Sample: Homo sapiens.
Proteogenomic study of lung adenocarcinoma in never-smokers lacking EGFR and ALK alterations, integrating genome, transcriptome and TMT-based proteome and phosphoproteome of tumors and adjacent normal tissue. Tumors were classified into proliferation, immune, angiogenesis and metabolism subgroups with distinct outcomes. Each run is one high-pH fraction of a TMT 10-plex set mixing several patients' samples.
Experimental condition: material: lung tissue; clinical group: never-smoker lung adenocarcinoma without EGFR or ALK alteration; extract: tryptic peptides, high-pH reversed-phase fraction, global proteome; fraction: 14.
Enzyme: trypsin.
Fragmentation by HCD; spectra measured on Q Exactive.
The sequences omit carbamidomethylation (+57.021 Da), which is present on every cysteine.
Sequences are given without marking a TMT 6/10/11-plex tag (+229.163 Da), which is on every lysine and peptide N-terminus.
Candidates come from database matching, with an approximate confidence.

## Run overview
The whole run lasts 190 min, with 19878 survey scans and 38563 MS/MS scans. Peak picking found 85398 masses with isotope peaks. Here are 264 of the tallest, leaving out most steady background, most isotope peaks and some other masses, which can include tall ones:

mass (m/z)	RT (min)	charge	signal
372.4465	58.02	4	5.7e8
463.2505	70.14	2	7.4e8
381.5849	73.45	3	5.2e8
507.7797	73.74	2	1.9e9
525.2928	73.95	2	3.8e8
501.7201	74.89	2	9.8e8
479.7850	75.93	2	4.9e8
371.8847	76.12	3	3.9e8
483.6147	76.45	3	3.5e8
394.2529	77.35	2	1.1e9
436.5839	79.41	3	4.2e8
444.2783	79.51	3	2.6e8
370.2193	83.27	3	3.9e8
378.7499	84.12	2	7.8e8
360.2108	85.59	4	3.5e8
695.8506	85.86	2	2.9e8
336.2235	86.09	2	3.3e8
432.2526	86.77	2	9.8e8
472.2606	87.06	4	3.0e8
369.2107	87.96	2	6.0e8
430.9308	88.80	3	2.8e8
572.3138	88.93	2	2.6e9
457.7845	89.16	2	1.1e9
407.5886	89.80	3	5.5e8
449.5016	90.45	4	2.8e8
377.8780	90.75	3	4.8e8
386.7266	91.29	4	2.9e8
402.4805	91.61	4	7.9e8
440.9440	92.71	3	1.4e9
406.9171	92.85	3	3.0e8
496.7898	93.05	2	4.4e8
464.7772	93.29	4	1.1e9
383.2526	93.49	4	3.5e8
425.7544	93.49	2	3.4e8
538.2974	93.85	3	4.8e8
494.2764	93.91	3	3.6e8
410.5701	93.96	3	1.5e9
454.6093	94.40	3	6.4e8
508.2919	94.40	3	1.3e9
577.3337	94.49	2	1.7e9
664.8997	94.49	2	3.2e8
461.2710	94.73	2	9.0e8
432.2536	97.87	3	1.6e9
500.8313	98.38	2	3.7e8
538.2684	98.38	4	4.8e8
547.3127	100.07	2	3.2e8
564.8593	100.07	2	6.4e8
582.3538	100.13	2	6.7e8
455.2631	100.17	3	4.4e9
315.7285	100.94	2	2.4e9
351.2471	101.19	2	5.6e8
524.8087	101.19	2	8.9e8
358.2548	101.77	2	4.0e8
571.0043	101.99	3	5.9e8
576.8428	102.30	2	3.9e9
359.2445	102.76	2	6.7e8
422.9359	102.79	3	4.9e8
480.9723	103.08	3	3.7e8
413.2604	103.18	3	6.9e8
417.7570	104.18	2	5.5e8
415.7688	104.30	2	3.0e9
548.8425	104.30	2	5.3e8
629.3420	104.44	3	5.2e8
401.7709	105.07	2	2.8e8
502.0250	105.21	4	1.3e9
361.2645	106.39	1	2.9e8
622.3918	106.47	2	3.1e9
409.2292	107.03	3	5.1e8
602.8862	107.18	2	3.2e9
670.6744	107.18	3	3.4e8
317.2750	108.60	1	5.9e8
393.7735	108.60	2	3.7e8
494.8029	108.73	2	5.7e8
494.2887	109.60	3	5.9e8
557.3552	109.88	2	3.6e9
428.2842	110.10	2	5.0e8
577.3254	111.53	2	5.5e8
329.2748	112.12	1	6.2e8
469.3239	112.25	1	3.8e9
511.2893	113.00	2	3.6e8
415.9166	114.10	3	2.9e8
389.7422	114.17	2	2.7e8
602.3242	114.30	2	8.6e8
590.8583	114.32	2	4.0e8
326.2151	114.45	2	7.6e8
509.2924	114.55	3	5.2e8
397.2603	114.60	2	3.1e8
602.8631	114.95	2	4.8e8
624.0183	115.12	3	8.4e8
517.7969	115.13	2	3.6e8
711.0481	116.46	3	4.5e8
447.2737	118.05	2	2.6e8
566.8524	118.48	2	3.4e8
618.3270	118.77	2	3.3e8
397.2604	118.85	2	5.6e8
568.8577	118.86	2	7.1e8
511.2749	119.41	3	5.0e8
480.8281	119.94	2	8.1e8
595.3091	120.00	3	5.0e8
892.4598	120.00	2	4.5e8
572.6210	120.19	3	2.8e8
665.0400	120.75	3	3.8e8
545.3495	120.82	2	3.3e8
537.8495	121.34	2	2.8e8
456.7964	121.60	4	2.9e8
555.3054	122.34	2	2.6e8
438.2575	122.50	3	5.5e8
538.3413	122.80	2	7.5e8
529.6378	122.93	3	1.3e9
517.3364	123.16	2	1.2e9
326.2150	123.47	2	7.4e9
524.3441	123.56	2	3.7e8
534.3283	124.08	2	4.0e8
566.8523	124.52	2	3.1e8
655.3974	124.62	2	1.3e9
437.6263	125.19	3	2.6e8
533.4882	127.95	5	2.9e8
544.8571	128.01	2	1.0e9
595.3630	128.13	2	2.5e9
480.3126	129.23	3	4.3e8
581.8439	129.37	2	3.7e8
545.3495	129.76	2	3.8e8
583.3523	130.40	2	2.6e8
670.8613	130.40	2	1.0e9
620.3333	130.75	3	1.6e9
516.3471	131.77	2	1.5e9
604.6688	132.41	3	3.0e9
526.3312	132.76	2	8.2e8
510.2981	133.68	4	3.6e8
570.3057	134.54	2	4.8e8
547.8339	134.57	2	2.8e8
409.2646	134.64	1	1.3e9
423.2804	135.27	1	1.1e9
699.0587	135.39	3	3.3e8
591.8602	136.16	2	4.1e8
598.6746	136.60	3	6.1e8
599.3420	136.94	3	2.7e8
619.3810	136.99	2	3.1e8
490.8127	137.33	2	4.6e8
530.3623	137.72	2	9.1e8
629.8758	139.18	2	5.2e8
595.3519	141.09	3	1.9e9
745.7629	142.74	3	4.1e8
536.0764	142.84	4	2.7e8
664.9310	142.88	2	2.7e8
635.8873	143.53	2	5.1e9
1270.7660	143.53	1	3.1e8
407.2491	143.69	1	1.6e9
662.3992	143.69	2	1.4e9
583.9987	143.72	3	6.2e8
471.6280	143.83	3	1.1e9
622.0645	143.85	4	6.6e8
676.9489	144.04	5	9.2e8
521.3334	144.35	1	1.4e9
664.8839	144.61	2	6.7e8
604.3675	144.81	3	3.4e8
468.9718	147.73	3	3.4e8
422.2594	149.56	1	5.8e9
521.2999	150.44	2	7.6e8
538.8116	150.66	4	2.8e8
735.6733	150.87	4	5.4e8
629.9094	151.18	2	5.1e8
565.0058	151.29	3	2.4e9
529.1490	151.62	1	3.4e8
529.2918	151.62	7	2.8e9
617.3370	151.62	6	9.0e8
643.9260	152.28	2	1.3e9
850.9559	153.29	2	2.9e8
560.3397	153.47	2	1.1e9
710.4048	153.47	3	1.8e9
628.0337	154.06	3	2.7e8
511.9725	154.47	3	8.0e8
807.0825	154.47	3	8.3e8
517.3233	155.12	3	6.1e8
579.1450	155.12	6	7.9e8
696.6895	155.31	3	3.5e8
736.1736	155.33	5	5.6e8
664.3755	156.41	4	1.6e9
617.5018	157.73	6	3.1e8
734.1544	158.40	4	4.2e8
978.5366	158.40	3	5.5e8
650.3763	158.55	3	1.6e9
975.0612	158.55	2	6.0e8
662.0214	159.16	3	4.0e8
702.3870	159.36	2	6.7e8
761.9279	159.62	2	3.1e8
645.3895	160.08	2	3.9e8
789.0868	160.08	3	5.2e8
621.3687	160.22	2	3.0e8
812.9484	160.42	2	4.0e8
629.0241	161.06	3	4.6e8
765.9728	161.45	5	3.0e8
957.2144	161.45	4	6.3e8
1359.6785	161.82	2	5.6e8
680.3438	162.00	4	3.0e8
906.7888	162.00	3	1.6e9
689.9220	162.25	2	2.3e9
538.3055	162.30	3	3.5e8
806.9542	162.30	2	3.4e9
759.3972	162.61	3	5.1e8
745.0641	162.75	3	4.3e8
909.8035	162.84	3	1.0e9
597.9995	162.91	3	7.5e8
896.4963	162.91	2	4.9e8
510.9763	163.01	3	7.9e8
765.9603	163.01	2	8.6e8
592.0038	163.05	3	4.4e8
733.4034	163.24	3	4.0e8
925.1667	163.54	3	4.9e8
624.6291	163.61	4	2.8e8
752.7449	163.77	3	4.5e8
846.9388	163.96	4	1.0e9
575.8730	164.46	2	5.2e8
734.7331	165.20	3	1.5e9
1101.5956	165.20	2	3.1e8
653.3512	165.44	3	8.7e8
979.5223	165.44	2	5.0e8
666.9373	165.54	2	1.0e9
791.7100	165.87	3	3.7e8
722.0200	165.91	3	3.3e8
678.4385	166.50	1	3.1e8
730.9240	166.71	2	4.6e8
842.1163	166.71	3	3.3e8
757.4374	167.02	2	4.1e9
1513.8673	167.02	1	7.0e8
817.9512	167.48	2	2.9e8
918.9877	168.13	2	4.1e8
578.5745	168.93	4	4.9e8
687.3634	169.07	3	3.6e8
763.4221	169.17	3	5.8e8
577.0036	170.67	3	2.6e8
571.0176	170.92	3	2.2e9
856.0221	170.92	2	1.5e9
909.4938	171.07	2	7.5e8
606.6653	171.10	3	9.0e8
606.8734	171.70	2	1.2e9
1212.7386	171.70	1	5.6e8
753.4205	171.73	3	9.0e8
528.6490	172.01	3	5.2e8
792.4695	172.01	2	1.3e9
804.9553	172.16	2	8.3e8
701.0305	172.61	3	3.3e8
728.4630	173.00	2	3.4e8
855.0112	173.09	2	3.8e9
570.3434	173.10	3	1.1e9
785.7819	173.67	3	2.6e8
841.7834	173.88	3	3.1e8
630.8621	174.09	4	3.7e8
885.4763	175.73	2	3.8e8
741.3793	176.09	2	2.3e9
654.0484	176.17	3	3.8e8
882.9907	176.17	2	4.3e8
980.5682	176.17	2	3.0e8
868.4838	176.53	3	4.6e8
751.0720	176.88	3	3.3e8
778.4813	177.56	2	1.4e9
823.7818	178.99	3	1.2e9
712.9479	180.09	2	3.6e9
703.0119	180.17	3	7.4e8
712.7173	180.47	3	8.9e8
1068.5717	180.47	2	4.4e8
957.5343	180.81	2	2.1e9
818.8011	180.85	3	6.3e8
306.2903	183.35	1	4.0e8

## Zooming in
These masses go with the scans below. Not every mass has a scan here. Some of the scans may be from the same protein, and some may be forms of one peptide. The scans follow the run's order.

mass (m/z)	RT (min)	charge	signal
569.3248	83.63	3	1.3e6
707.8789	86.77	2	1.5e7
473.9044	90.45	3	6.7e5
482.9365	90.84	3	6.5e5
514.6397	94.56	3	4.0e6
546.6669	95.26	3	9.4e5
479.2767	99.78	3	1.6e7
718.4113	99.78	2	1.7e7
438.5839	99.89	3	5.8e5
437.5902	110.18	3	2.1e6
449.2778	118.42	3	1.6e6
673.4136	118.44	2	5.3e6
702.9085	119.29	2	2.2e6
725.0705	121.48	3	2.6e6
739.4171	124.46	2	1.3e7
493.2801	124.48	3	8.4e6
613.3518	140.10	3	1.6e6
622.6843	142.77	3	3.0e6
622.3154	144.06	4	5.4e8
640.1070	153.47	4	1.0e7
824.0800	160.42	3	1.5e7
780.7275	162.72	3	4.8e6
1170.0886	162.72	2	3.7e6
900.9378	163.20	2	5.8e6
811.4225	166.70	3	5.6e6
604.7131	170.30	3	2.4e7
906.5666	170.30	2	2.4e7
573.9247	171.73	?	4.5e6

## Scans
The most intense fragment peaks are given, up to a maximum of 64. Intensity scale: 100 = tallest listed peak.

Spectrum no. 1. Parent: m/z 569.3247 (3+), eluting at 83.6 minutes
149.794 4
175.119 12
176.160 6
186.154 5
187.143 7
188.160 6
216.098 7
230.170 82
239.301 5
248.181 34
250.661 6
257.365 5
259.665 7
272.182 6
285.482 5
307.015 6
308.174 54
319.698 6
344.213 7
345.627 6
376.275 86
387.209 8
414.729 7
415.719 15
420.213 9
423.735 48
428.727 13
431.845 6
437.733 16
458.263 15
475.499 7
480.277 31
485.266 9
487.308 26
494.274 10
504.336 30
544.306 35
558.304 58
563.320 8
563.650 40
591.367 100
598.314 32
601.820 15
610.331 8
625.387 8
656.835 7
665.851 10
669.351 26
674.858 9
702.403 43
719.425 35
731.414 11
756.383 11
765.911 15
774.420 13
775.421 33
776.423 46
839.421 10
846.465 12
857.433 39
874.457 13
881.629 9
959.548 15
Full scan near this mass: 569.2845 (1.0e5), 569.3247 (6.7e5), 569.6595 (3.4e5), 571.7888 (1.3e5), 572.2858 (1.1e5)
Marked peaks: 216.098 -> int QS, 230.170 -> cleaved tag, 250.661 -> b2²⁺, 308.174 -> b3²⁺, 344.213 -> b1, 376.275 -> y1, 387.209 -> b5²⁺, 428.727 -> b6-H2O²⁺, 437.733 -> b6²⁺, 485.266 -> b7-H2O²⁺, 487.308 -> y2-NH3, 494.274 -> b7²⁺, 504.336 -> y2, 558.304 -> b8²⁺, 563.320 -> p-H2O³⁺, 563.650 -> p-NH3³⁺, 591.367 -> y3, 598.314 -> b3-NH3, 601.820 -> b9²⁺, 665.851 -> b10²⁺, 669.351 -> b4-NH3, 702.403 -> y4-NH3, 719.425 -> y4, 756.383 -> b5-NH3, 846.465 -> a6, 857.433 -> b6-NH3, 874.457 -> b6
Call: NRDASTLQSQK
How sure: confident, 99%
Protein: High mobility group nucleosome-binding domain-containing protein 4 (HMGN4, O00479)

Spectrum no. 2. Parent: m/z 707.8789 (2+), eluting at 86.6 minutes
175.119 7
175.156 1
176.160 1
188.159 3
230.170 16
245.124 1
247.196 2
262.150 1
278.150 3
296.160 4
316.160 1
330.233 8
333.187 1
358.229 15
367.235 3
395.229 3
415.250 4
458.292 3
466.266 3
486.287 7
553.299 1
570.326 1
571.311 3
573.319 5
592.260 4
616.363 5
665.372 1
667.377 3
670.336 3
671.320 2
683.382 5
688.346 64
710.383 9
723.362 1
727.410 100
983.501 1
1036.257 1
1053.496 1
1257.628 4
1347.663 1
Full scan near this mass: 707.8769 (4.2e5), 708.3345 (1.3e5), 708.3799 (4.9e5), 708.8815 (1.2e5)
Marked peaks: 175.119 -> y1, 230.170 -> cleaved tag, 245.124 -> y2-NH3, 262.150 -> y2, 278.150 -> int PPT-H2O, 296.160 -> int PPT, 316.160 -> y3-NH3, 330.233 -> a1, 333.187 -> y3, 358.229 -> b1, 395.229 -> int PPTV, 415.250 -> b2, 458.292 -> a3, 466.266 -> int PPTVA, 486.287 -> b3, 553.299 -> int PPTVAS, 573.319 -> b4, 670.336 -> b5-H2O, 671.320 -> b5-NH3, 688.346 -> b5, 710.383 -> y7-NH3, 727.410 -> y7, 983.501 -> b8
Call: QGASDPPTVASR
How sure: confident, 99%
Protein: Ladinin-1 (LAD1, O00515)

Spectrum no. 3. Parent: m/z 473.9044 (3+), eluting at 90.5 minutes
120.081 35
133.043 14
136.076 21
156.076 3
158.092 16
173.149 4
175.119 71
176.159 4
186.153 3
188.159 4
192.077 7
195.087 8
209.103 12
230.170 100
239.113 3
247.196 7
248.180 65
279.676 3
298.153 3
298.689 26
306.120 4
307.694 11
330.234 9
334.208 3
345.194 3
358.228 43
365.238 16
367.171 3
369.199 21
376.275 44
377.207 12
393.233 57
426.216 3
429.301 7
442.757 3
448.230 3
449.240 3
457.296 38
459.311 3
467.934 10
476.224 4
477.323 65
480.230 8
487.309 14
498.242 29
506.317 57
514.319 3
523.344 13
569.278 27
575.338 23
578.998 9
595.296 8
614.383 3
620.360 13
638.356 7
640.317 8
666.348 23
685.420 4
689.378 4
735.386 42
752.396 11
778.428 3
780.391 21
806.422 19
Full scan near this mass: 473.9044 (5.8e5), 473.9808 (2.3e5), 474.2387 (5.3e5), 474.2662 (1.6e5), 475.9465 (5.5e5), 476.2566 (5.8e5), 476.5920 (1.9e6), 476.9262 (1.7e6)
Marked peaks: 133.043 -> immonium C(cam), 136.076 -> immonium Y, 158.092 -> y1-NH3, 175.119 -> y1, 230.170 -> cleaved tag, 365.238 -> a1, 369.199 -> y3, 393.233 -> b1, 480.230 -> y4-H2O, 498.242 -> y4, 506.317 -> b2, 569.278 -> y5, 638.356 -> a3, 640.317 -> y6, 666.348 -> b3, 752.396 -> a4, 780.391 -> b4
Call: YLCNAAEGHR
How sure: confident, 99%
Protein: Ankyrin repeat domain-containing protein 50 (ANKRD50, Q9ULJ7)
Looks chimeric with: QVYDAHTK (3+, m/z 473.94): 376.275 -> y1, 457.296 -> b2, 477.323 -> y2, 614.383 -> y3, 620.360 -> b3, 685.420 -> y4, 735.386 -> b4, 806.422 -> b5

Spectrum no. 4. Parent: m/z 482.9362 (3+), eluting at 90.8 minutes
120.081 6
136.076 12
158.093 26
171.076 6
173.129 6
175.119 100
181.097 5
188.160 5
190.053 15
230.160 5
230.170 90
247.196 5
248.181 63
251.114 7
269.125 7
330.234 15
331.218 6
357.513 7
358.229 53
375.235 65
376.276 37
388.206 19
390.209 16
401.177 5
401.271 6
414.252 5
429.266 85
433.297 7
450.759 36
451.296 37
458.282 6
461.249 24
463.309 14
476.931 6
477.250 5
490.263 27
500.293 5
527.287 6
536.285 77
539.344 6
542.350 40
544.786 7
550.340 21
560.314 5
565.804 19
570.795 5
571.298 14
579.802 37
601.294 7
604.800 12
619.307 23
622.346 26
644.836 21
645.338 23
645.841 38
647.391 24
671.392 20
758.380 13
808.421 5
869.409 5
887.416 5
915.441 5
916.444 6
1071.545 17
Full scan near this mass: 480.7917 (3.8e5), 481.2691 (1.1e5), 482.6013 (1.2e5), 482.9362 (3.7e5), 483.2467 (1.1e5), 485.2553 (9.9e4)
Marked peaks: 158.093 -> y1-NH3, 175.119 -> y1, 230.170 -> cleaved tag, 330.234 -> a1, 358.229 -> b1, 375.235 -> y3, 388.206 -> y6²⁺, 401.177 -> int RED, 401.271 -> a2, 414.252 -> b5²⁺, 429.266 -> b2, 476.931 -> p-NH3³⁺, 490.263 -> y4, 536.285 -> b7²⁺, 542.350 -> b3, 544.786 -> y9²⁺, 570.795 -> b8-H2O²⁺, 571.298 -> b8-H2O²⁺ M+1, 579.802 -> b8²⁺, 601.294 -> y5-H2O, 619.307 -> y5, 671.392 -> b4, 758.380 -> y6-NH3, 887.416 -> y7-NH3
Call: QALEREDSIR picked at isotope +1
How sure: confident, 99%
Protein: Ankyrin repeat domain-containing protein 50 (ANKRD50, Q9ULJ7)

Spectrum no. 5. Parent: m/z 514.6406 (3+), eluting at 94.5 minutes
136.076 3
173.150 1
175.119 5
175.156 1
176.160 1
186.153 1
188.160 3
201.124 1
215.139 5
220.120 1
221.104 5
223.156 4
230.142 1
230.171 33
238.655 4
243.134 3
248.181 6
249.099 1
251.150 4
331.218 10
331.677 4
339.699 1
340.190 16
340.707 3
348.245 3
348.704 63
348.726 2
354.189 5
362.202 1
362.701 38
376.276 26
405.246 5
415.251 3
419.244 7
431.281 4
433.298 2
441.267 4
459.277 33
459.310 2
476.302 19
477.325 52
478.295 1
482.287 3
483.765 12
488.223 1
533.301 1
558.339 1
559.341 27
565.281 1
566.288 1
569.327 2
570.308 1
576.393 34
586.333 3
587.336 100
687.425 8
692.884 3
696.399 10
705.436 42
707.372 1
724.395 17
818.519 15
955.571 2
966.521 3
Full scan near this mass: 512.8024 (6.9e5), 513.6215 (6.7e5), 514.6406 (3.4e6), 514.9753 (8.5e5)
Marked peaks: 201.124 -> int VT, 215.139 -> int LE-CO, 223.156 -> int HL-CO, 230.171 -> cleaved tag, 243.134 -> int LE, 251.150 -> int HL, 331.218 -> b1, 354.189 -> b4-NH3²⁺, 362.701 -> b4²⁺, 376.276 -> y1, 419.244 -> b5²⁺, 431.281 -> a2, 441.267 -> b2-H2O, 459.277 -> b2, 459.310 -> y2-H2O, 477.325 -> y2, 478.295 -> y6²⁺, 483.765 -> b6²⁺, 533.301 -> b7²⁺, 559.341 -> a3, 569.327 -> b3-H2O, 570.308 -> b3-NH3, 576.393 -> y3, 587.336 -> b3, 687.425 -> y4-H2O, 696.399 -> a4, 705.436 -> y4, 707.372 -> b4-NH3, 724.395 -> b4, 818.519 -> y5, 955.571 -> y6, 966.521 -> b6
Call: TQQHLEVTK
How sure: confident, 99%
Protein: RUN and FYVE domain-containing protein 2 (RUFY2, Q8WXA3)

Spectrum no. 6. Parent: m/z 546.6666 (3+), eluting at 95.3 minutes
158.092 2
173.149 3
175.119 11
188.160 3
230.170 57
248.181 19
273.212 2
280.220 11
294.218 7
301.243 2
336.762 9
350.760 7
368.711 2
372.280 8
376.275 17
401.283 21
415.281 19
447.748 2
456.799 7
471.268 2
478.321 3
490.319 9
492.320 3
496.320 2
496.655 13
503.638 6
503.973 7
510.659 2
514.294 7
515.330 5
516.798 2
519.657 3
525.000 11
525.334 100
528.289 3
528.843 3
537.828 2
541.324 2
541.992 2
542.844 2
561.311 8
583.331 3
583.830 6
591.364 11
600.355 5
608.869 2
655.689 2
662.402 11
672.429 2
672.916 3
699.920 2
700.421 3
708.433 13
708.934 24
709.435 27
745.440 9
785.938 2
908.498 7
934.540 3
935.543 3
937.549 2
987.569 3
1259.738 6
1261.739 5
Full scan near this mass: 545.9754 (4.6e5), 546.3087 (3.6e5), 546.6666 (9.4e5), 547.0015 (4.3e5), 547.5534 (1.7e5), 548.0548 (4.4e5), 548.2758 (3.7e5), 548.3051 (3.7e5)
Marked peaks: 230.170 -> cleaved tag, 294.218 -> b1²⁺, 350.760 -> b2²⁺, 376.275 -> y1, 415.281 -> b3²⁺, 490.319 -> y2, 525.334 -> p-CH4SO³⁺, 591.364 -> y3, 662.402 -> y4, 745.440 -> y5-CH4SO, 987.569 -> y7-CH4SO
Call: KLEM[Oxidation]ATNK
How sure: probable, 90%
Protein: Switch-associated protein 70 (SWAP70, Q9UH65)

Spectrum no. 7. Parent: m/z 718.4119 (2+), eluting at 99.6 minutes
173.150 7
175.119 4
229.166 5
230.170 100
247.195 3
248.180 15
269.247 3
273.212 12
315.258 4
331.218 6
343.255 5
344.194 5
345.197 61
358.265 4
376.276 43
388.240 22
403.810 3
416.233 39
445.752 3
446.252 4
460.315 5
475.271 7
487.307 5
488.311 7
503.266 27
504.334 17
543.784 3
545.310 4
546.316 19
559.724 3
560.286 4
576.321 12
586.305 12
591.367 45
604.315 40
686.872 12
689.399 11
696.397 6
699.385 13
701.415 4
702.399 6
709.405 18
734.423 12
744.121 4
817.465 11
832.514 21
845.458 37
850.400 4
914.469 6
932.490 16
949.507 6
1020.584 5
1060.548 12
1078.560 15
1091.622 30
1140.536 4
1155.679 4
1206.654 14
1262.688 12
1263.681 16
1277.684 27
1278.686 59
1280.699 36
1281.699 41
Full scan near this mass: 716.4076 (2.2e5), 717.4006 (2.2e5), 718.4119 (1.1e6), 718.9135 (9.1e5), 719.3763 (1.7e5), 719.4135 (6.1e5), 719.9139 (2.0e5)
Against scan 1, this peptide measures about 270.14 Da lighter. Shared peaks include that scan's y1, y2 and y3. Shifted by that mass: that scan's b6 to 604.315 (b4 here).
Marked peaks: 230.170 -> cleaved tag, 345.197 -> b1, 358.265 -> y1-H2O, 376.276 -> y1, 388.240 -> a2, 416.233 -> b2, 475.271 -> a3, 487.307 -> y2-NH3, 503.266 -> b3, 504.334 -> y2, 546.316 -> y8²⁺, 576.321 -> a4, 586.305 -> b4-H2O, 591.367 -> y3, 604.315 -> b4, 699.385 -> b5-H2O, 701.415 -> y4-H2O, 702.399 -> y4-NH3, 709.405 -> p-H2O²⁺, 817.465 -> a6, 832.514 -> y5, 845.458 -> b6, 932.490 -> b7, 1020.584 -> y7, 1060.548 -> b8, 1091.622 -> y8
Call: DASTLQSQK
How sure: confident, 99%
Protein: High mobility group nucleosome-binding domain-containing protein 4 (HMGN4, O00479)

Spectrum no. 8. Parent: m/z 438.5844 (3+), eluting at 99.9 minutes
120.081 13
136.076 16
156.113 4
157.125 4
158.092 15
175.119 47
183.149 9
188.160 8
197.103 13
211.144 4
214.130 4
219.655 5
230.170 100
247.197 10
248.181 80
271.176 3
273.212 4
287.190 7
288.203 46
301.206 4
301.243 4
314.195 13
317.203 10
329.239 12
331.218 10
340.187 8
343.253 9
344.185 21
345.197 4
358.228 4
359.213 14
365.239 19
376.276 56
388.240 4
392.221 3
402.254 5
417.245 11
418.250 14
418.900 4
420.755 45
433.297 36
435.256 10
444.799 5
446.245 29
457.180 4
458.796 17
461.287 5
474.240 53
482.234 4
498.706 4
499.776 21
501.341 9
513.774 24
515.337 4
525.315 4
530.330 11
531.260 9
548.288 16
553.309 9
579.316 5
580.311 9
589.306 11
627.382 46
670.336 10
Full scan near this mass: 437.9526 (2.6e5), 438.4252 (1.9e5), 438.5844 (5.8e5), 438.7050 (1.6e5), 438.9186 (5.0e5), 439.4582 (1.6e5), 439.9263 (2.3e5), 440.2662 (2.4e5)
Marked peaks: 158.092 -> y1-NH3, 175.119 -> y1, 183.149 -> int PL-CO, 211.144 -> int PL, 214.130 -> int GR, 230.170 -> cleaved tag, 271.176 -> y2-NH3, 288.203 -> y2, 314.195 -> y5²⁺, 331.218 -> a1, 340.187 -> int PLE, 344.185 -> b4²⁺, 359.213 -> b1, 417.245 -> y3, 420.755 -> y7²⁺, 446.245 -> a2, 474.240 -> b2, 513.774 -> b7²⁺, 530.330 -> y4, 531.260 -> b3, 627.382 -> y5, 670.336 -> b4-NH3
Call: EDGRPLELR
How sure: confident, 99%
Protein: Macrophage colony-stimulating factor 1 receptor (CSF1R, P07333)

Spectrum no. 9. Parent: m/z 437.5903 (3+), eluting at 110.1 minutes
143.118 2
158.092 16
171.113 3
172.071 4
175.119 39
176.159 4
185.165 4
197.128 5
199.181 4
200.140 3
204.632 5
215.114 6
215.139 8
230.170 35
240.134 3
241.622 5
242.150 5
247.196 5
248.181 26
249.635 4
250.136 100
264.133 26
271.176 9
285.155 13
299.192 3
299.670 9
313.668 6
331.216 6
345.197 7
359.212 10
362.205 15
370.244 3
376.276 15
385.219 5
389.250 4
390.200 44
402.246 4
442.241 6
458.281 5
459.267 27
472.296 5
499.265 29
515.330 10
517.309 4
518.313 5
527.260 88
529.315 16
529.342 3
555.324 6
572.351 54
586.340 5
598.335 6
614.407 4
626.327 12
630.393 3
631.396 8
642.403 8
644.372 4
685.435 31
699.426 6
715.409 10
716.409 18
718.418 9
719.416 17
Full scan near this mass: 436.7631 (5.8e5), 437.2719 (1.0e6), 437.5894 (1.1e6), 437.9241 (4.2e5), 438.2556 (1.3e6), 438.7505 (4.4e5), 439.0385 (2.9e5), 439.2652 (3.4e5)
Marked peaks: 143.118 -> int LG-CO, 158.092 -> y1-NH3, 171.113 -> int LG, 172.071 -> int GN, 175.119 -> y1, 230.170 -> cleaved tag, 264.133 -> b2²⁺, 271.176 -> y2-NH3, 285.155 -> int LGN, 313.668 -> b3²⁺, 362.205 -> a1, 385.219 -> y3-NH3, 390.200 -> b1, 402.246 -> y3, 442.241 -> y4-NH3, 459.267 -> y4, 499.265 -> a2, 527.260 -> b2, 555.324 -> y5-NH3, 572.351 -> y5, 598.335 -> a3, 626.327 -> b3, 685.435 -> y6
Call: CHVILGNLR
How sure: confident, 99%
Protein: Polyprenal reductase (SRD5A3, Q9H8P0)

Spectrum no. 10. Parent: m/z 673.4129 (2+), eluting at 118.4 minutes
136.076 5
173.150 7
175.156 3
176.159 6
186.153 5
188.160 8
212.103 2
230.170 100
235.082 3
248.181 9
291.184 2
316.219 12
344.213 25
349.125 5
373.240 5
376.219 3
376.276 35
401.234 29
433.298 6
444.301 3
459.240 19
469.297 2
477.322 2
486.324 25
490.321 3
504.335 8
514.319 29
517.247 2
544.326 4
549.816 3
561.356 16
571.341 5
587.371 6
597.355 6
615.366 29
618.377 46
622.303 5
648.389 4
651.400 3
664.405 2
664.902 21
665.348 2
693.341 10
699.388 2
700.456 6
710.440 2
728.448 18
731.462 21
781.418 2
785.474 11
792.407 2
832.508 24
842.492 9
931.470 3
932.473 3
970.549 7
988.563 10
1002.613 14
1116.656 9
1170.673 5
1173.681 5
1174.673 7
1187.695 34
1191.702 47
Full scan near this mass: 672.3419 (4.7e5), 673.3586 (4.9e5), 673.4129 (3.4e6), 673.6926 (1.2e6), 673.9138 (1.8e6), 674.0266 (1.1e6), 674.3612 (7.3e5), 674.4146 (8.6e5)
Marked peaks: 230.170 -> cleaved tag, 316.219 -> a1, 344.213 -> b1, 373.240 -> a2, 376.276 -> y1, 401.234 -> b2, 486.324 -> a3, 504.335 -> y2, 514.319 -> b3, 544.326 -> y3-NH3, 561.356 -> y3, 587.371 -> a4, 597.355 -> b4-H2O, 615.366 -> b4, 618.377 -> y4, 664.405 -> p-H2O²⁺, 664.902 -> p-NH3²⁺, 700.456 -> a5, 710.440 -> b5-H2O, 728.448 -> b5, 731.462 -> y5, 785.474 -> b6, 832.508 -> y6, 842.492 -> b7, 970.549 -> b8, 1002.613 -> y8
Call: NGLTLGGQK
How sure: confident, 99%
Protein: Profilin-1 (PFN1, P07737)

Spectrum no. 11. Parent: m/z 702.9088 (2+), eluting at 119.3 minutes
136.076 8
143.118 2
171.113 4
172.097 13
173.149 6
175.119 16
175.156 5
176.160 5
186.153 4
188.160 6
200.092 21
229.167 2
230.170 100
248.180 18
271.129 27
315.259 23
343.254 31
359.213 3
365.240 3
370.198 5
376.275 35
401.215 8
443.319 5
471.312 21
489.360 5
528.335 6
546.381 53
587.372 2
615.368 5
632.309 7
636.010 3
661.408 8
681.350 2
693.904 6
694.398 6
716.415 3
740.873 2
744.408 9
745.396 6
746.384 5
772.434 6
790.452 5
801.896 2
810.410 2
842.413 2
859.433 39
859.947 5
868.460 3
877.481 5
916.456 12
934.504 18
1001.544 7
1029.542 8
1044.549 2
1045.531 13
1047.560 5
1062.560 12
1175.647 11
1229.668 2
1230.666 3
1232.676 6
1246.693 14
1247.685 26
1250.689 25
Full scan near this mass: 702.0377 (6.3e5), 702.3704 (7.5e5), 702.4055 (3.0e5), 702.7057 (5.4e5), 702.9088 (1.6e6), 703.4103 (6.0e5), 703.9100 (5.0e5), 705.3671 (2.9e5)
Marked peaks: 143.118 -> int GL-CO, 171.113 -> int GL, 230.170 -> cleaved tag, 315.259 -> a1, 343.254 -> b1, 376.275 -> y1, 443.319 -> a2, 471.312 -> b2, 489.360 -> y2, 528.335 -> b3, 546.381 -> y3, 587.372 -> a4, 615.368 -> b4, 661.408 -> y4, 693.904 -> p-H2O²⁺, 694.398 -> p-NH3²⁺, 716.415 -> a5, 744.408 -> b5, 772.434 -> y5-H2O, 790.452 -> y5, 842.413 -> b6-NH3, 859.433 -> b6, 877.481 -> y6, 916.456 -> b7, 934.504 -> y7, 1001.544 -> a8, 1029.542 -> b8, 1044.549 -> y8-H2O, 1045.531 -> y8-NH3, 1062.560 -> y8
Call: LQGSEDGLK
How sure: confident, 99%
Protein: RUN and FYVE domain-containing protein 2 (RUFY2, Q8WXA3)

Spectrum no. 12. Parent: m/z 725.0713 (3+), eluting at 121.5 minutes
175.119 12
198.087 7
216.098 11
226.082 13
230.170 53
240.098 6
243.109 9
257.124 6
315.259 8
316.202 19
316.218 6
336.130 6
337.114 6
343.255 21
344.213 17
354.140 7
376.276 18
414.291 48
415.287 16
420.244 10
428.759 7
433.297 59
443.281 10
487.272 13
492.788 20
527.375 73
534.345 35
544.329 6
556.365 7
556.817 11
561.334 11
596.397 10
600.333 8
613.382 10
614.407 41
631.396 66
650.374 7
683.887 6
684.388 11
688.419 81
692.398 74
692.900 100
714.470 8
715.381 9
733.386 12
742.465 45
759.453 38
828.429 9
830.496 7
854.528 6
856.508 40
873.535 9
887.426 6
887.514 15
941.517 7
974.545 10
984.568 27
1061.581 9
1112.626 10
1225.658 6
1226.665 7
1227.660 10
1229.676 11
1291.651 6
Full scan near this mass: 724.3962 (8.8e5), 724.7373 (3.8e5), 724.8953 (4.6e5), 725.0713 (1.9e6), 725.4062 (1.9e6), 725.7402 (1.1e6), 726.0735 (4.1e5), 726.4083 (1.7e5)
Marked peaks: 198.087 -> int SQ-H2O, 216.098 -> int SQ, 230.170 -> cleaved tag, 243.109 -> int QN, 257.124 -> int QQ, 315.259 -> a1, 316.202 -> y4²⁺, 343.255 -> b1, 376.276 -> y1, 414.291 -> b2, 415.287 -> y2-H2O, 433.297 -> y2, 527.375 -> b3, 534.345 -> y3, 596.397 -> b4-H2O, 613.382 -> y4-H2O, 614.407 -> b4, 631.396 -> y4, 688.419 -> y5, 714.470 -> a5, 742.465 -> b5, 759.453 -> y6, 830.496 -> y7, 856.508 -> b6, 887.514 -> y8, 974.545 -> y9, 984.568 -> b7, 1061.581 -> y10, 1112.626 -> b8
Call: LALSQNQQSSGAAGPTGK
How sure: confident, 99%
Protein: Luc7-like protein 3 (LUC7L3, O95232)

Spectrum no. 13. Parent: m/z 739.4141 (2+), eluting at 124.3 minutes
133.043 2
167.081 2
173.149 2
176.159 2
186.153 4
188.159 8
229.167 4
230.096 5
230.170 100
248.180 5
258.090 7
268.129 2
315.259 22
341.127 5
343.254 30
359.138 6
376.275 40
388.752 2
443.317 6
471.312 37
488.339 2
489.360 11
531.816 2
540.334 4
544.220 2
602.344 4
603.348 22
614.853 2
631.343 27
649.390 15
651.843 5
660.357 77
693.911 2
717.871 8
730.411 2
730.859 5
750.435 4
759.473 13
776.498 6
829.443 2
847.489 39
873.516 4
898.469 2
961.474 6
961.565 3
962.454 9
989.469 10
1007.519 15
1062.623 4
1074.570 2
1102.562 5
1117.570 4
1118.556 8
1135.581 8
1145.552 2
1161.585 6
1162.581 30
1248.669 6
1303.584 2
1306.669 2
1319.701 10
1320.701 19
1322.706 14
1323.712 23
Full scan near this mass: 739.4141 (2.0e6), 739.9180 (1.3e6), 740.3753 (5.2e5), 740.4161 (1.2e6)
Marked peaks: 133.043 -> immonium C(cam), 230.096 -> int CP-CO, 230.170 -> cleaved tag, 258.090 -> int CP, 315.259 -> a1, 341.127 -> int CPT-H2O, 343.254 -> b1, 359.138 -> int CPT, 376.275 -> y1, 443.317 -> a2, 471.312 -> b2, 489.360 -> y2, 603.348 -> a3, 631.343 -> b3, 649.390 -> y3, 730.411 -> p-H2O²⁺, 750.435 -> y4, 829.443 -> b5, 847.489 -> y5, 961.474 -> a6, 989.469 -> b6, 1007.519 -> y6, 1074.570 -> a7, 1102.562 -> b7, 1117.570 -> y7-H2O, 1118.556 -> y7-NH3, 1135.581 -> y7
Call: LQCPTCIK
How sure: confident, 99%
Protein: Methionine aminopeptidase 1 (METAP1, P53582)

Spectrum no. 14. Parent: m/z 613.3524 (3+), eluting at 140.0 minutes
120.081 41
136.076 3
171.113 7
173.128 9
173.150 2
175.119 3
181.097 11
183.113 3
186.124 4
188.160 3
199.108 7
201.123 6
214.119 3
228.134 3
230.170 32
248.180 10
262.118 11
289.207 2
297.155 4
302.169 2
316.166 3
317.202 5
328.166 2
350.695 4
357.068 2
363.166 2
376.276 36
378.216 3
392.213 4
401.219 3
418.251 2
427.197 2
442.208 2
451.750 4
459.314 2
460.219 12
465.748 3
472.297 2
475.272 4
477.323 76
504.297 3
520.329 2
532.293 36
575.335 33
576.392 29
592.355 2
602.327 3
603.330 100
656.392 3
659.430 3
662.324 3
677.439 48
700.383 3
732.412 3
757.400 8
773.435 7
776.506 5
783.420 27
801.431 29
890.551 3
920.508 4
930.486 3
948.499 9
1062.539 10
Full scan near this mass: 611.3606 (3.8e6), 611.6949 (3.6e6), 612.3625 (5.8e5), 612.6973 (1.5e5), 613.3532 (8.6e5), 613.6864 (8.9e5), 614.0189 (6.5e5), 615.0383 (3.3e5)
Marked peaks: 120.081 -> immonium F, 171.113 -> int PT-CO, 173.128 -> int VT-CO, 181.097 -> int PT-H2O, 183.113 -> int VT-H2O, 186.124 -> int NV-CO, 199.108 -> int PT, 201.123 -> int VT, 214.119 -> int NV, 230.170 -> cleaved tag, 262.118 -> int FN, 289.207 -> a1, 302.169 -> int TVT, 317.202 -> b1, 363.166 -> int TFN, 376.276 -> y1, 418.251 -> b2, 459.314 -> y2-H2O, 460.219 -> int PTFN, 475.272 -> b3, 477.323 -> y2, 504.297 -> a4, 532.293 -> b4, 575.335 -> a5, 576.392 -> y3, 603.330 -> b5, 659.430 -> y4-H2O, 677.439 -> y4, 700.383 -> b6, 773.435 -> a7, 776.506 -> y5, 783.420 -> b7-H2O, 801.431 -> b7, 890.551 -> y6, 920.508 -> a8, 930.486 -> b8-H2O, 948.499 -> b8, 1062.539 -> b9
Call: STGGAPTFNVTVTK
How sure: confident, 99%
Protein: Profilin-1 (PFN1, P07737)

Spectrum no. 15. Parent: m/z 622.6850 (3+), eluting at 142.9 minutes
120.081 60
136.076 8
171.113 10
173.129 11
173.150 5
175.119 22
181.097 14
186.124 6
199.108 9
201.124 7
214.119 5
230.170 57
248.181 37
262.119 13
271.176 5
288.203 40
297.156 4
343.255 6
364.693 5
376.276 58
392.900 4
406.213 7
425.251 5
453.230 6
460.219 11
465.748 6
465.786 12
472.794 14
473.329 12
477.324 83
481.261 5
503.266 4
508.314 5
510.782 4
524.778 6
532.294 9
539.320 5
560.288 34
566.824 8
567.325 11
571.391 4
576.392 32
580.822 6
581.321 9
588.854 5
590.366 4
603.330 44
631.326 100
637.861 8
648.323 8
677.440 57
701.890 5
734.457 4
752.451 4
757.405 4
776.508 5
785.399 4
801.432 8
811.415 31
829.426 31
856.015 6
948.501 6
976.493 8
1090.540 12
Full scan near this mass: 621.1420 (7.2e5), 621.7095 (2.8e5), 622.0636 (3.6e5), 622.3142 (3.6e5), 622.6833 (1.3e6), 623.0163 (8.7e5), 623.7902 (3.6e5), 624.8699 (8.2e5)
Marked peaks: 120.081 -> immonium F, 171.113 -> int PT-CO, 173.129 -> int VT-CO, 181.097 -> int PT-H2O, 186.124 -> int NV-CO, 199.108 -> int PT, 201.124 -> int VT, 214.119 -> int NV, 230.170 -> cleaved tag, 262.119 -> int FN, 376.276 -> y1, 460.219 -> int PTFN, 477.324 -> y2, 503.266 -> b3, 532.294 -> a4, 560.288 -> b4, 576.392 -> y3, 603.330 -> a5, 631.326 -> b5, 677.440 -> y4, 776.508 -> y5, 801.432 -> a7, 811.415 -> b7-H2O, 829.426 -> b7, 948.501 -> a8, 976.493 -> b8, 1090.540 -> b9
Call: S[Formyl]TGGAPTFNVTVTK
How sure: possible, 50%
Alternatives: ST[Formyl]GGAPTFNVTVTK - possible, 40%
Localization is not certain.
Protein: Profilin-1 (PFN1, P07737)

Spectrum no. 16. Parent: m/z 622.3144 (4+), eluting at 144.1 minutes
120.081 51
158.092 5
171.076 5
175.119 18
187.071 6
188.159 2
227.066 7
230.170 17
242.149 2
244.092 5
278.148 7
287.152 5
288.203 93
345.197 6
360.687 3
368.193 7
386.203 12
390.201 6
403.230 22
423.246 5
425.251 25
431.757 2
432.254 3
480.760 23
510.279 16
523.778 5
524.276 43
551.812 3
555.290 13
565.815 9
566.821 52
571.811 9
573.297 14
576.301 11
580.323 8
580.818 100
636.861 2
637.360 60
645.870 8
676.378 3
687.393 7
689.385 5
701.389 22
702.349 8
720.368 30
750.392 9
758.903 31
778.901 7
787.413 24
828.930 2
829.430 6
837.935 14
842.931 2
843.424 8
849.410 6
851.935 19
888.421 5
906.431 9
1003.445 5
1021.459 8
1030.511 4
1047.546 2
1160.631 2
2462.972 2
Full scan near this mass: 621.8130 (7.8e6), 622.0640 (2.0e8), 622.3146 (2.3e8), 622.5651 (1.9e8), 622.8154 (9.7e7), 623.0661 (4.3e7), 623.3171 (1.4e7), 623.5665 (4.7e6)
Marked peaks: 120.081 -> immonium F, 158.092 -> y1-NH3, 175.119 -> y1, 187.071 -> int GE, 230.170 -> cleaved tag, 242.149 -> int LQ, 244.092 -> int QD, 288.203 -> y2, 386.203 -> y3-NH3, 390.201 -> b1, 403.230 -> y3, 423.246 -> b5²⁺, 480.760 -> b6²⁺, 524.276 -> b7²⁺, 571.811 -> b8-H2O²⁺, 573.297 -> y5-CH4SO, 576.301 -> b3, 580.818 -> b8²⁺, 637.360 -> b9²⁺, 689.385 -> b4, 701.389 -> b10²⁺, 720.368 -> y6-CH4SO, 750.392 -> b11-NH3²⁺, 758.903 -> b11²⁺, 778.901 -> b12-NH3²⁺, 787.413 -> b12²⁺, 842.931 -> b13-H2O²⁺, 843.424 -> b13-NH3²⁺, 849.410 -> y7-CH4SO, 851.935 -> b13²⁺, 906.431 -> y8-CH4SO, 1021.459 -> y9-CH4SO, 1030.511 -> b7-NH3, 1047.546 -> b7, 1160.631 -> b8
Call: CSVIRDSLLQDGEFSM[Oxidation]DLR
How sure: probable, 90%
Protein: Profilin-1 (PFN1, P07737)

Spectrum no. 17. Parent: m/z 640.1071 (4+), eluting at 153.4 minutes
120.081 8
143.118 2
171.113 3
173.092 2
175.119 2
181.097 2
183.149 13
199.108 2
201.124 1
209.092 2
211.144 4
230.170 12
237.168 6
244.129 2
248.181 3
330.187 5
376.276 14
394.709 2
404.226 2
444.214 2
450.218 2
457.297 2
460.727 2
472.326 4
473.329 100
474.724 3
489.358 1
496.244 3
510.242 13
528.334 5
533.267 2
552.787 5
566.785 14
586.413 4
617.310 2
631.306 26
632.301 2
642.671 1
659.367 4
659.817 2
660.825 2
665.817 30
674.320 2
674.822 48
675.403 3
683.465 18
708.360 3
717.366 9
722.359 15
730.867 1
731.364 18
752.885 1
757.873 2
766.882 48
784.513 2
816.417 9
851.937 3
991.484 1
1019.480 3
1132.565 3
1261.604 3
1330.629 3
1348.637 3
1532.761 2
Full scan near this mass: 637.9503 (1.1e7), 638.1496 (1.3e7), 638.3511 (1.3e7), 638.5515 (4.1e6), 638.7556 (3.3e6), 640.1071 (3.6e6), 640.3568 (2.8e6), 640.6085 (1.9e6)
Marked peaks: 143.118 -> int AV-CO, 171.113 -> int AV, 173.092 -> int AT, 181.097 -> int TP-H2O, 183.149 -> int PI-CO, 199.108 -> int TP, 201.124 -> int SI, 211.144 -> int PI, 230.170 -> cleaved tag, 237.168 -> y2²⁺, 244.129 -> int AAT, 330.187 -> b4²⁺, 376.276 -> y1, 394.709 -> b5²⁺, 473.329 -> y2, 474.724 -> b6²⁺, 510.242 -> b7²⁺, 566.785 -> b8²⁺, 586.413 -> y3, 631.306 -> b9²⁺, 659.367 -> b4, 665.817 -> b10-H2O²⁺, 674.822 -> b10²⁺, 683.465 -> y4, 722.359 -> b11-H2O²⁺, 731.364 -> b11²⁺, 757.873 -> b12-H2O²⁺, 766.882 -> b12²⁺, 784.513 -> y5, 816.417 -> b13²⁺, 851.937 -> b14²⁺, 991.484 -> a7, 1019.480 -> b7, 1132.565 -> b8, 1261.604 -> b9, 1330.629 -> b10-H2O, 1348.637 -> b10, 1532.761 -> b12
Call: RGTDECAIESIAVAATPIPK
How sure: confident, 99%
Protein: Dipeptidyl peptidase 1 (CTSC, P53634)

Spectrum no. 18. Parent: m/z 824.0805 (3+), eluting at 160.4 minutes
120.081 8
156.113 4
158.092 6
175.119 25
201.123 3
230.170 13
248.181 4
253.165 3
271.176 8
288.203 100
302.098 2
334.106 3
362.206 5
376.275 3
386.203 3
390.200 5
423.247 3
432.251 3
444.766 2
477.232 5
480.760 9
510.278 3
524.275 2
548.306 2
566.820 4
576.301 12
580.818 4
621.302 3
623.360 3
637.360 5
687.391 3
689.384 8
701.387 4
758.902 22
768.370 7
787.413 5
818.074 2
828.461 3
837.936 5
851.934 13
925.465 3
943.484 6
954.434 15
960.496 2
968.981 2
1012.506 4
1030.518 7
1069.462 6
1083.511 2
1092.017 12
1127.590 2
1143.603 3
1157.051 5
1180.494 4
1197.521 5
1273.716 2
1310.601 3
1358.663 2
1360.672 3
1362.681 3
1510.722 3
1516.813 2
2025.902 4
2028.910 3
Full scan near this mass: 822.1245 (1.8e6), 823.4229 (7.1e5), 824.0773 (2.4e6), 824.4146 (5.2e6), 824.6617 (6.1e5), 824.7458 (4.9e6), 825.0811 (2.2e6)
Compared with scan 16, this peptide measures about 16.01 Da lighter. Recurring here: that scan's b8²⁺, b9²⁺, b10²⁺, b11²⁺, b12²⁺, b13²⁺, y1 and y2.
Marked peaks: 120.081 -> immonium F, 158.092 -> y1-NH3, 175.119 -> y1, 201.123 -> int SL, 230.170 -> cleaved tag, 271.176 -> y2-NH3, 288.203 -> y2, 302.098 -> int DGE, 334.106 -> int SMD, 362.206 -> a1, 386.203 -> y3-NH3, 390.200 -> b1, 423.247 -> b5²⁺, 477.232 -> b2, 480.760 -> b6²⁺, 524.275 -> b7²⁺, 548.306 -> a3, 576.301 -> b3, 580.818 -> b8²⁺, 621.302 -> y5, 637.360 -> b9²⁺, 689.384 -> b4, 701.387 -> b10²⁺, 758.902 -> b11²⁺, 768.370 -> y6, 787.413 -> b12²⁺, 818.074 -> p-H2O³⁺, 828.461 -> b5-NH3, 851.934 -> b13²⁺, 925.465 -> b14²⁺, 943.484 -> b6-NH3, 954.434 -> y8, 968.981 -> b15²⁺, 1030.518 -> b7-NH3, 1069.462 -> y9, 1083.511 -> b17-NH3²⁺, 1092.017 -> b17²⁺, 1143.603 -> b8-NH3, 1180.494 -> y10-NH3, 1197.521 -> y10, 1273.716 -> b9, 1310.601 -> y11, 1510.722 -> y13
Call: CSVIRDSLLQDGEFSMDLR
How sure: confident, 99%
Protein: Profilin-1 (PFN1, P07737)

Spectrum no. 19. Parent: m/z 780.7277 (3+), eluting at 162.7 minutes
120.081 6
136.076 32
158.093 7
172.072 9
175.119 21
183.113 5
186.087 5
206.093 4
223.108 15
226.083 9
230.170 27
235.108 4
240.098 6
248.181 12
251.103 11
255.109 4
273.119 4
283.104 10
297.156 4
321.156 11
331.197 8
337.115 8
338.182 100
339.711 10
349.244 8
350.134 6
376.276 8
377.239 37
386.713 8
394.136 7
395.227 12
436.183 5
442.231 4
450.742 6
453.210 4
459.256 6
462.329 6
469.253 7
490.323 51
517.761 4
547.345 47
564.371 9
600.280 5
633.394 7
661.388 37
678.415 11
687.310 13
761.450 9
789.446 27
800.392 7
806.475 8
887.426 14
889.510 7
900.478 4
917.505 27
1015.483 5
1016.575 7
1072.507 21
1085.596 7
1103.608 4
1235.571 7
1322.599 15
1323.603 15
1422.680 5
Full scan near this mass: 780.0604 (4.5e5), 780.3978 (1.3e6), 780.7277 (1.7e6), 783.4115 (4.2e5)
Marked peaks: 120.081 -> immonium F, 136.076 -> immonium Y, 158.093 -> y1-NH3, 172.072 -> int GN, 175.119 -> y1, 186.087 -> int GQ, 223.108 -> int SY-CO, 230.170 -> cleaved tag, 235.108 -> int SF, 251.103 -> int SY, 255.109 -> int GQS-H2O, 273.119 -> int GQS, 321.156 -> y2-NH3, 338.182 -> y2, 349.244 -> a1, 350.134 -> int SFD, 377.239 -> b1, 436.183 -> y3-NH3, 453.210 -> y3, 462.329 -> a2, 490.323 -> b2, 547.345 -> b3, 600.280 -> y4, 633.394 -> a4, 661.388 -> b4, 687.310 -> y5, 761.450 -> a5, 789.446 -> b5, 800.392 -> y6, 887.426 -> y7, 889.510 -> a6, 900.478 -> b6-NH3, 917.505 -> b6, 1015.483 -> y8, 1016.575 -> b7, 1072.507 -> y9, 1085.596 -> b8-H2O, 1103.608 -> b8, 1235.571 -> y10, 1322.599 -> y11, 1323.603 -> y11 M+1
Call: FLGNQQVSYGQSLSFDYR picked at isotope +2
How sure: confident, 99%
Protein: Laminin subunit gamma-2 (LAMC2, Q13753)

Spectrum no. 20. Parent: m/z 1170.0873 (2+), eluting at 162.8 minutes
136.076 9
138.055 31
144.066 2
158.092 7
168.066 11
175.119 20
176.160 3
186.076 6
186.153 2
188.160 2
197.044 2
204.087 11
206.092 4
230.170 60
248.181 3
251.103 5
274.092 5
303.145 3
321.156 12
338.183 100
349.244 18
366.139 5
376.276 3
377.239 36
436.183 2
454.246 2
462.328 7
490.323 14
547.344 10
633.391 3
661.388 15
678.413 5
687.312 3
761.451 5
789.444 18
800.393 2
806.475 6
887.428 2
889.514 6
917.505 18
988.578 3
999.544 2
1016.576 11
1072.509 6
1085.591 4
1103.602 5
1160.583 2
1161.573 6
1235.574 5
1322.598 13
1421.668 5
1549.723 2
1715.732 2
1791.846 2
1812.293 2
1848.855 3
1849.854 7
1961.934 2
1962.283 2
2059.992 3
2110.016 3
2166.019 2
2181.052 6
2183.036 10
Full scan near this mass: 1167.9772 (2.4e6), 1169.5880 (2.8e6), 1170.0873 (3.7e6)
Marked peaks: 136.076 -> immonium Y, 158.092 -> y1-NH3, 175.119 -> y1, 230.170 -> cleaved tag, 251.103 -> int SY, 321.156 -> y2-NH3, 338.183 -> y2, 349.244 -> a1, 377.239 -> b1, 436.183 -> y3-NH3, 462.328 -> a2, 490.323 -> b2, 547.344 -> b3, 633.391 -> a4, 661.388 -> b4, 687.312 -> y5, 761.451 -> a5, 789.444 -> b5, 800.393 -> y6, 887.428 -> y7, 889.514 -> a6, 917.505 -> b6, 988.578 -> a7, 999.544 -> b7-NH3, 1016.576 -> b7, 1072.509 -> y9, 1085.591 -> b8-H2O, 1103.602 -> b8, 1160.583 -> p-H2O²⁺, 1235.574 -> y10, 1322.598 -> y11, 1421.668 -> y12, 1549.723 -> y13, 1791.846 -> y15, 1848.855 -> y16, 1849.854 -> y16 M+1, 1961.934 -> y17
Call: FLGNQQVSYGQSLSFDYR picked at isotope +1
How sure: confident, 99%
Protein: Laminin subunit gamma-2 (LAMC2, Q13753)

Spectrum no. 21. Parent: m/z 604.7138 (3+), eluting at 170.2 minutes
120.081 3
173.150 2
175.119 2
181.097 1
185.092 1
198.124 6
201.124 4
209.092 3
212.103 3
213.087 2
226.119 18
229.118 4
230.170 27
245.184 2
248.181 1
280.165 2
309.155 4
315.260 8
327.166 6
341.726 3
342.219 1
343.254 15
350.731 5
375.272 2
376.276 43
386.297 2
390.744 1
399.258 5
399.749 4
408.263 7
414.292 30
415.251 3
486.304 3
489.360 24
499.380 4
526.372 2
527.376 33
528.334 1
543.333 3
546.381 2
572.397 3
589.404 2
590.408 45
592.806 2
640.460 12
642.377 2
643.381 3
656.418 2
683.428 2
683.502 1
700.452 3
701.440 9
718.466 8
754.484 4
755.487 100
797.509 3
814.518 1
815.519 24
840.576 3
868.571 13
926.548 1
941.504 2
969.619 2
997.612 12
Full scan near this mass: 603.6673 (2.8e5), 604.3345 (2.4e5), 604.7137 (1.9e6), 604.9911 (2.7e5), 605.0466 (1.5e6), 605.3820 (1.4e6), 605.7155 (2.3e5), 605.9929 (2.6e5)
Marked peaks: 198.124 -> int PQ-CO, 201.124 -> int LD-CO, 226.119 -> int PQ, 229.118 -> int LD, 230.170 -> cleaved tag, 245.184 -> y2²⁺, 309.155 -> int PQT-H2O, 315.260 -> a1, 327.166 -> int PQT, 343.254 -> b1, 350.731 -> y4-H2O²⁺, 376.276 -> y1, 386.297 -> a2, 399.258 -> y5-H2O²⁺, 399.749 -> y5-NH3²⁺, 408.263 -> y5²⁺, 414.292 -> b2, 489.360 -> y2, 499.380 -> a3, 527.376 -> b3, 572.397 -> y3-H2O, 590.408 -> y3, 640.460 -> b4, 643.381 -> y9²⁺, 700.452 -> y4-H2O, 701.440 -> y4-NH3, 718.466 -> y4, 755.487 -> b5, 797.509 -> y5-H2O, 815.519 -> y5, 840.576 -> a6, 868.571 -> b6, 926.548 -> y6-H2O, 969.619 -> a7, 997.612 -> b7
Call: IAILDIEPQTLK
How sure: confident, 99%
Protein: 55 kDa erythrocyte membrane protein (MPP1, Q00013)

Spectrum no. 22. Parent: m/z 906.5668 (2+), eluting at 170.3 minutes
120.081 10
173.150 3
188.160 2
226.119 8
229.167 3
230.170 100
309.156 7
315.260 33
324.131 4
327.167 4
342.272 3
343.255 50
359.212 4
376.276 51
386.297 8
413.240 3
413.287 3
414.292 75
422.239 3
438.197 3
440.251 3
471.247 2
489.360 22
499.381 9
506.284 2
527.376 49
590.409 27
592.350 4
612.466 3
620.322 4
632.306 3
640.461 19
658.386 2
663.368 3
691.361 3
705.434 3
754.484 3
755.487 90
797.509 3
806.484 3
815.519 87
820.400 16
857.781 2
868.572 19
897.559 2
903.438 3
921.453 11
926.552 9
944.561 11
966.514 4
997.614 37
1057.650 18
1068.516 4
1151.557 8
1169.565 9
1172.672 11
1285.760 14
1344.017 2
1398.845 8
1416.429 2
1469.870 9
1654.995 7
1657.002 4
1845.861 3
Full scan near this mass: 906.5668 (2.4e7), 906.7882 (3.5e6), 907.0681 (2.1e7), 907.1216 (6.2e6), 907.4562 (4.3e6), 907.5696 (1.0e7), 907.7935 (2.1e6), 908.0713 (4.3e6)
The same neutral mass as scan 21, in a different charge state and at about the same time. Recurring here: that scan's b4, b5, b6, b7, y1, y2, y3 and y5.
Marked peaks: 226.119 -> int PQ, 230.170 -> cleaved tag, 309.156 -> int PQT-H2O, 315.260 -> a1, 327.167 -> int PQT, 343.255 -> b1, 376.276 -> y1, 386.297 -> a2, 413.240 -> int AILD, 414.292 -> b2, 440.251 -> int PQTL, 471.247 -> int LDIE, 489.360 -> y2, 499.381 -> a3, 527.376 -> b3, 590.409 -> y3, 612.466 -> a4, 640.461 -> b4, 755.487 -> b5, 797.509 -> y5-H2O, 815.519 -> y5, 868.572 -> b6, 897.559 -> p-H2O²⁺, 926.552 -> y6-H2O, 944.561 -> y6, 997.614 -> b7, 1057.650 -> y7, 1172.672 -> y8, 1285.760 -> y9, 1398.845 -> y10, 1469.870 -> y11
Call: IAILDIEPQTLK
How sure: confident, 99%
Protein: 55 kDa erythrocyte membrane protein (MPP1, Q00013)
Looks chimeric with: EFNAETFTFHADICTLSEK (3+, m/z 906.79): 506.284 -> b2, 592.350 -> y3, 620.322 -> b3, 691.361 -> b4, 705.434 -> y4, 806.484 -> y5, 820.400 -> b5, 921.453 -> b6, 966.514 -> y6, 1068.516 -> b7, 1169.565 -> b8

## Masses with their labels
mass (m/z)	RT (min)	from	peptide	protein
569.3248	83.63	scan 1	NRDASTLQSQK	HMGN4
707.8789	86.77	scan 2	QGASDPPTVASR	LAD1
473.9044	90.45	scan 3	YLCNAAEGHR	ANKRD50
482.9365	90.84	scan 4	QALEREDSIR picked at isotope +1	ANKRD50
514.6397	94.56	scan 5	TQQHLEVTK	RUFY2
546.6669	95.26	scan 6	KLEM[Oxidation]ATNK	SWAP70
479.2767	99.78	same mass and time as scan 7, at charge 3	DASTLQSQK	HMGN4
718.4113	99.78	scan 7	DASTLQSQK	HMGN4
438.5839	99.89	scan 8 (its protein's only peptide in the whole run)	EDGRPLELR	CSF1R (rests on one peptide)
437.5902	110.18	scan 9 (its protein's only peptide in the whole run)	CHVILGNLR	SRD5A3 (rests on one peptide)
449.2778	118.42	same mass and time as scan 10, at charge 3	NGLTLGGQK	PFN1
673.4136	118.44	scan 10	NGLTLGGQK	PFN1
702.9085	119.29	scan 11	LQGSEDGLK	RUFY2
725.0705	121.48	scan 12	LALSQNQQSSGAAGPTGK	LUC7L3
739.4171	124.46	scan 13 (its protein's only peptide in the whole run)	LQCPTCIK	METAP1 (rests on one peptide)
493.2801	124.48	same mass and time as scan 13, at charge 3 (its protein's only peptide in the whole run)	LQCPTCIK	METAP1 (rests on one peptide)
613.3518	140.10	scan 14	STGGAPTFNVTVTK	PFN1
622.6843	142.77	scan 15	S[Formyl]TGGAPTFNVTVTK (site uncertain)	PFN1
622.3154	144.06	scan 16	CSVIRDSLLQDGEFSM[Oxidation]DLR	PFN1
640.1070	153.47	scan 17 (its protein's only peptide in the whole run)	RGTDECAIESIAVAATPIPK	CTSC (rests on one peptide)
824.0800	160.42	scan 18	CSVIRDSLLQDGEFSMDLR	PFN1
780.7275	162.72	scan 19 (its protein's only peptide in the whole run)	FLGNQQVSYGQSLSFDYR picked at isotope +2	LAMC2 (rests on one peptide)
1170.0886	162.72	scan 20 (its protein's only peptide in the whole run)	FLGNQQVSYGQSLSFDYR picked at isotope +1	LAMC2 (rests on one peptide)
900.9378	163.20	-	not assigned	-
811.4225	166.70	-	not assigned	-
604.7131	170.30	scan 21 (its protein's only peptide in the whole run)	IAILDIEPQTLK	MPP1 (rests on one peptide)
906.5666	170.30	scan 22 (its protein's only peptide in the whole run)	IAILDIEPQTLK	MPP1 (rests on one peptide)
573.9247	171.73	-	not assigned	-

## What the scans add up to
- Scans 1 and 7: 2 peptides of High mobility group nucleosome-binding domain-containing protein 4 (HMGN4, O00479). These scans cover residues 72-82 of its 90 residues.
- Scans 3 and 4: 2 peptides of Ankyrin repeat domain-containing protein 50 (ANKRD50, Q9ULJ7). These scans cover residues 425-434 and 520-529 of its 1429 residues.
- Scans 5 and 11: 2 peptides of RUN and FYVE domain-containing protein 2 (RUFY2, Q8WXA3). These scans cover residues 269-277 and 368-376 of its 606 residues.
- Scans 10, 14, 15, 16 and 18: 3 peptides of Profilin-1 (PFN1, P07737). These scans cover residues 62-89 and 92-105 of its 140 residues.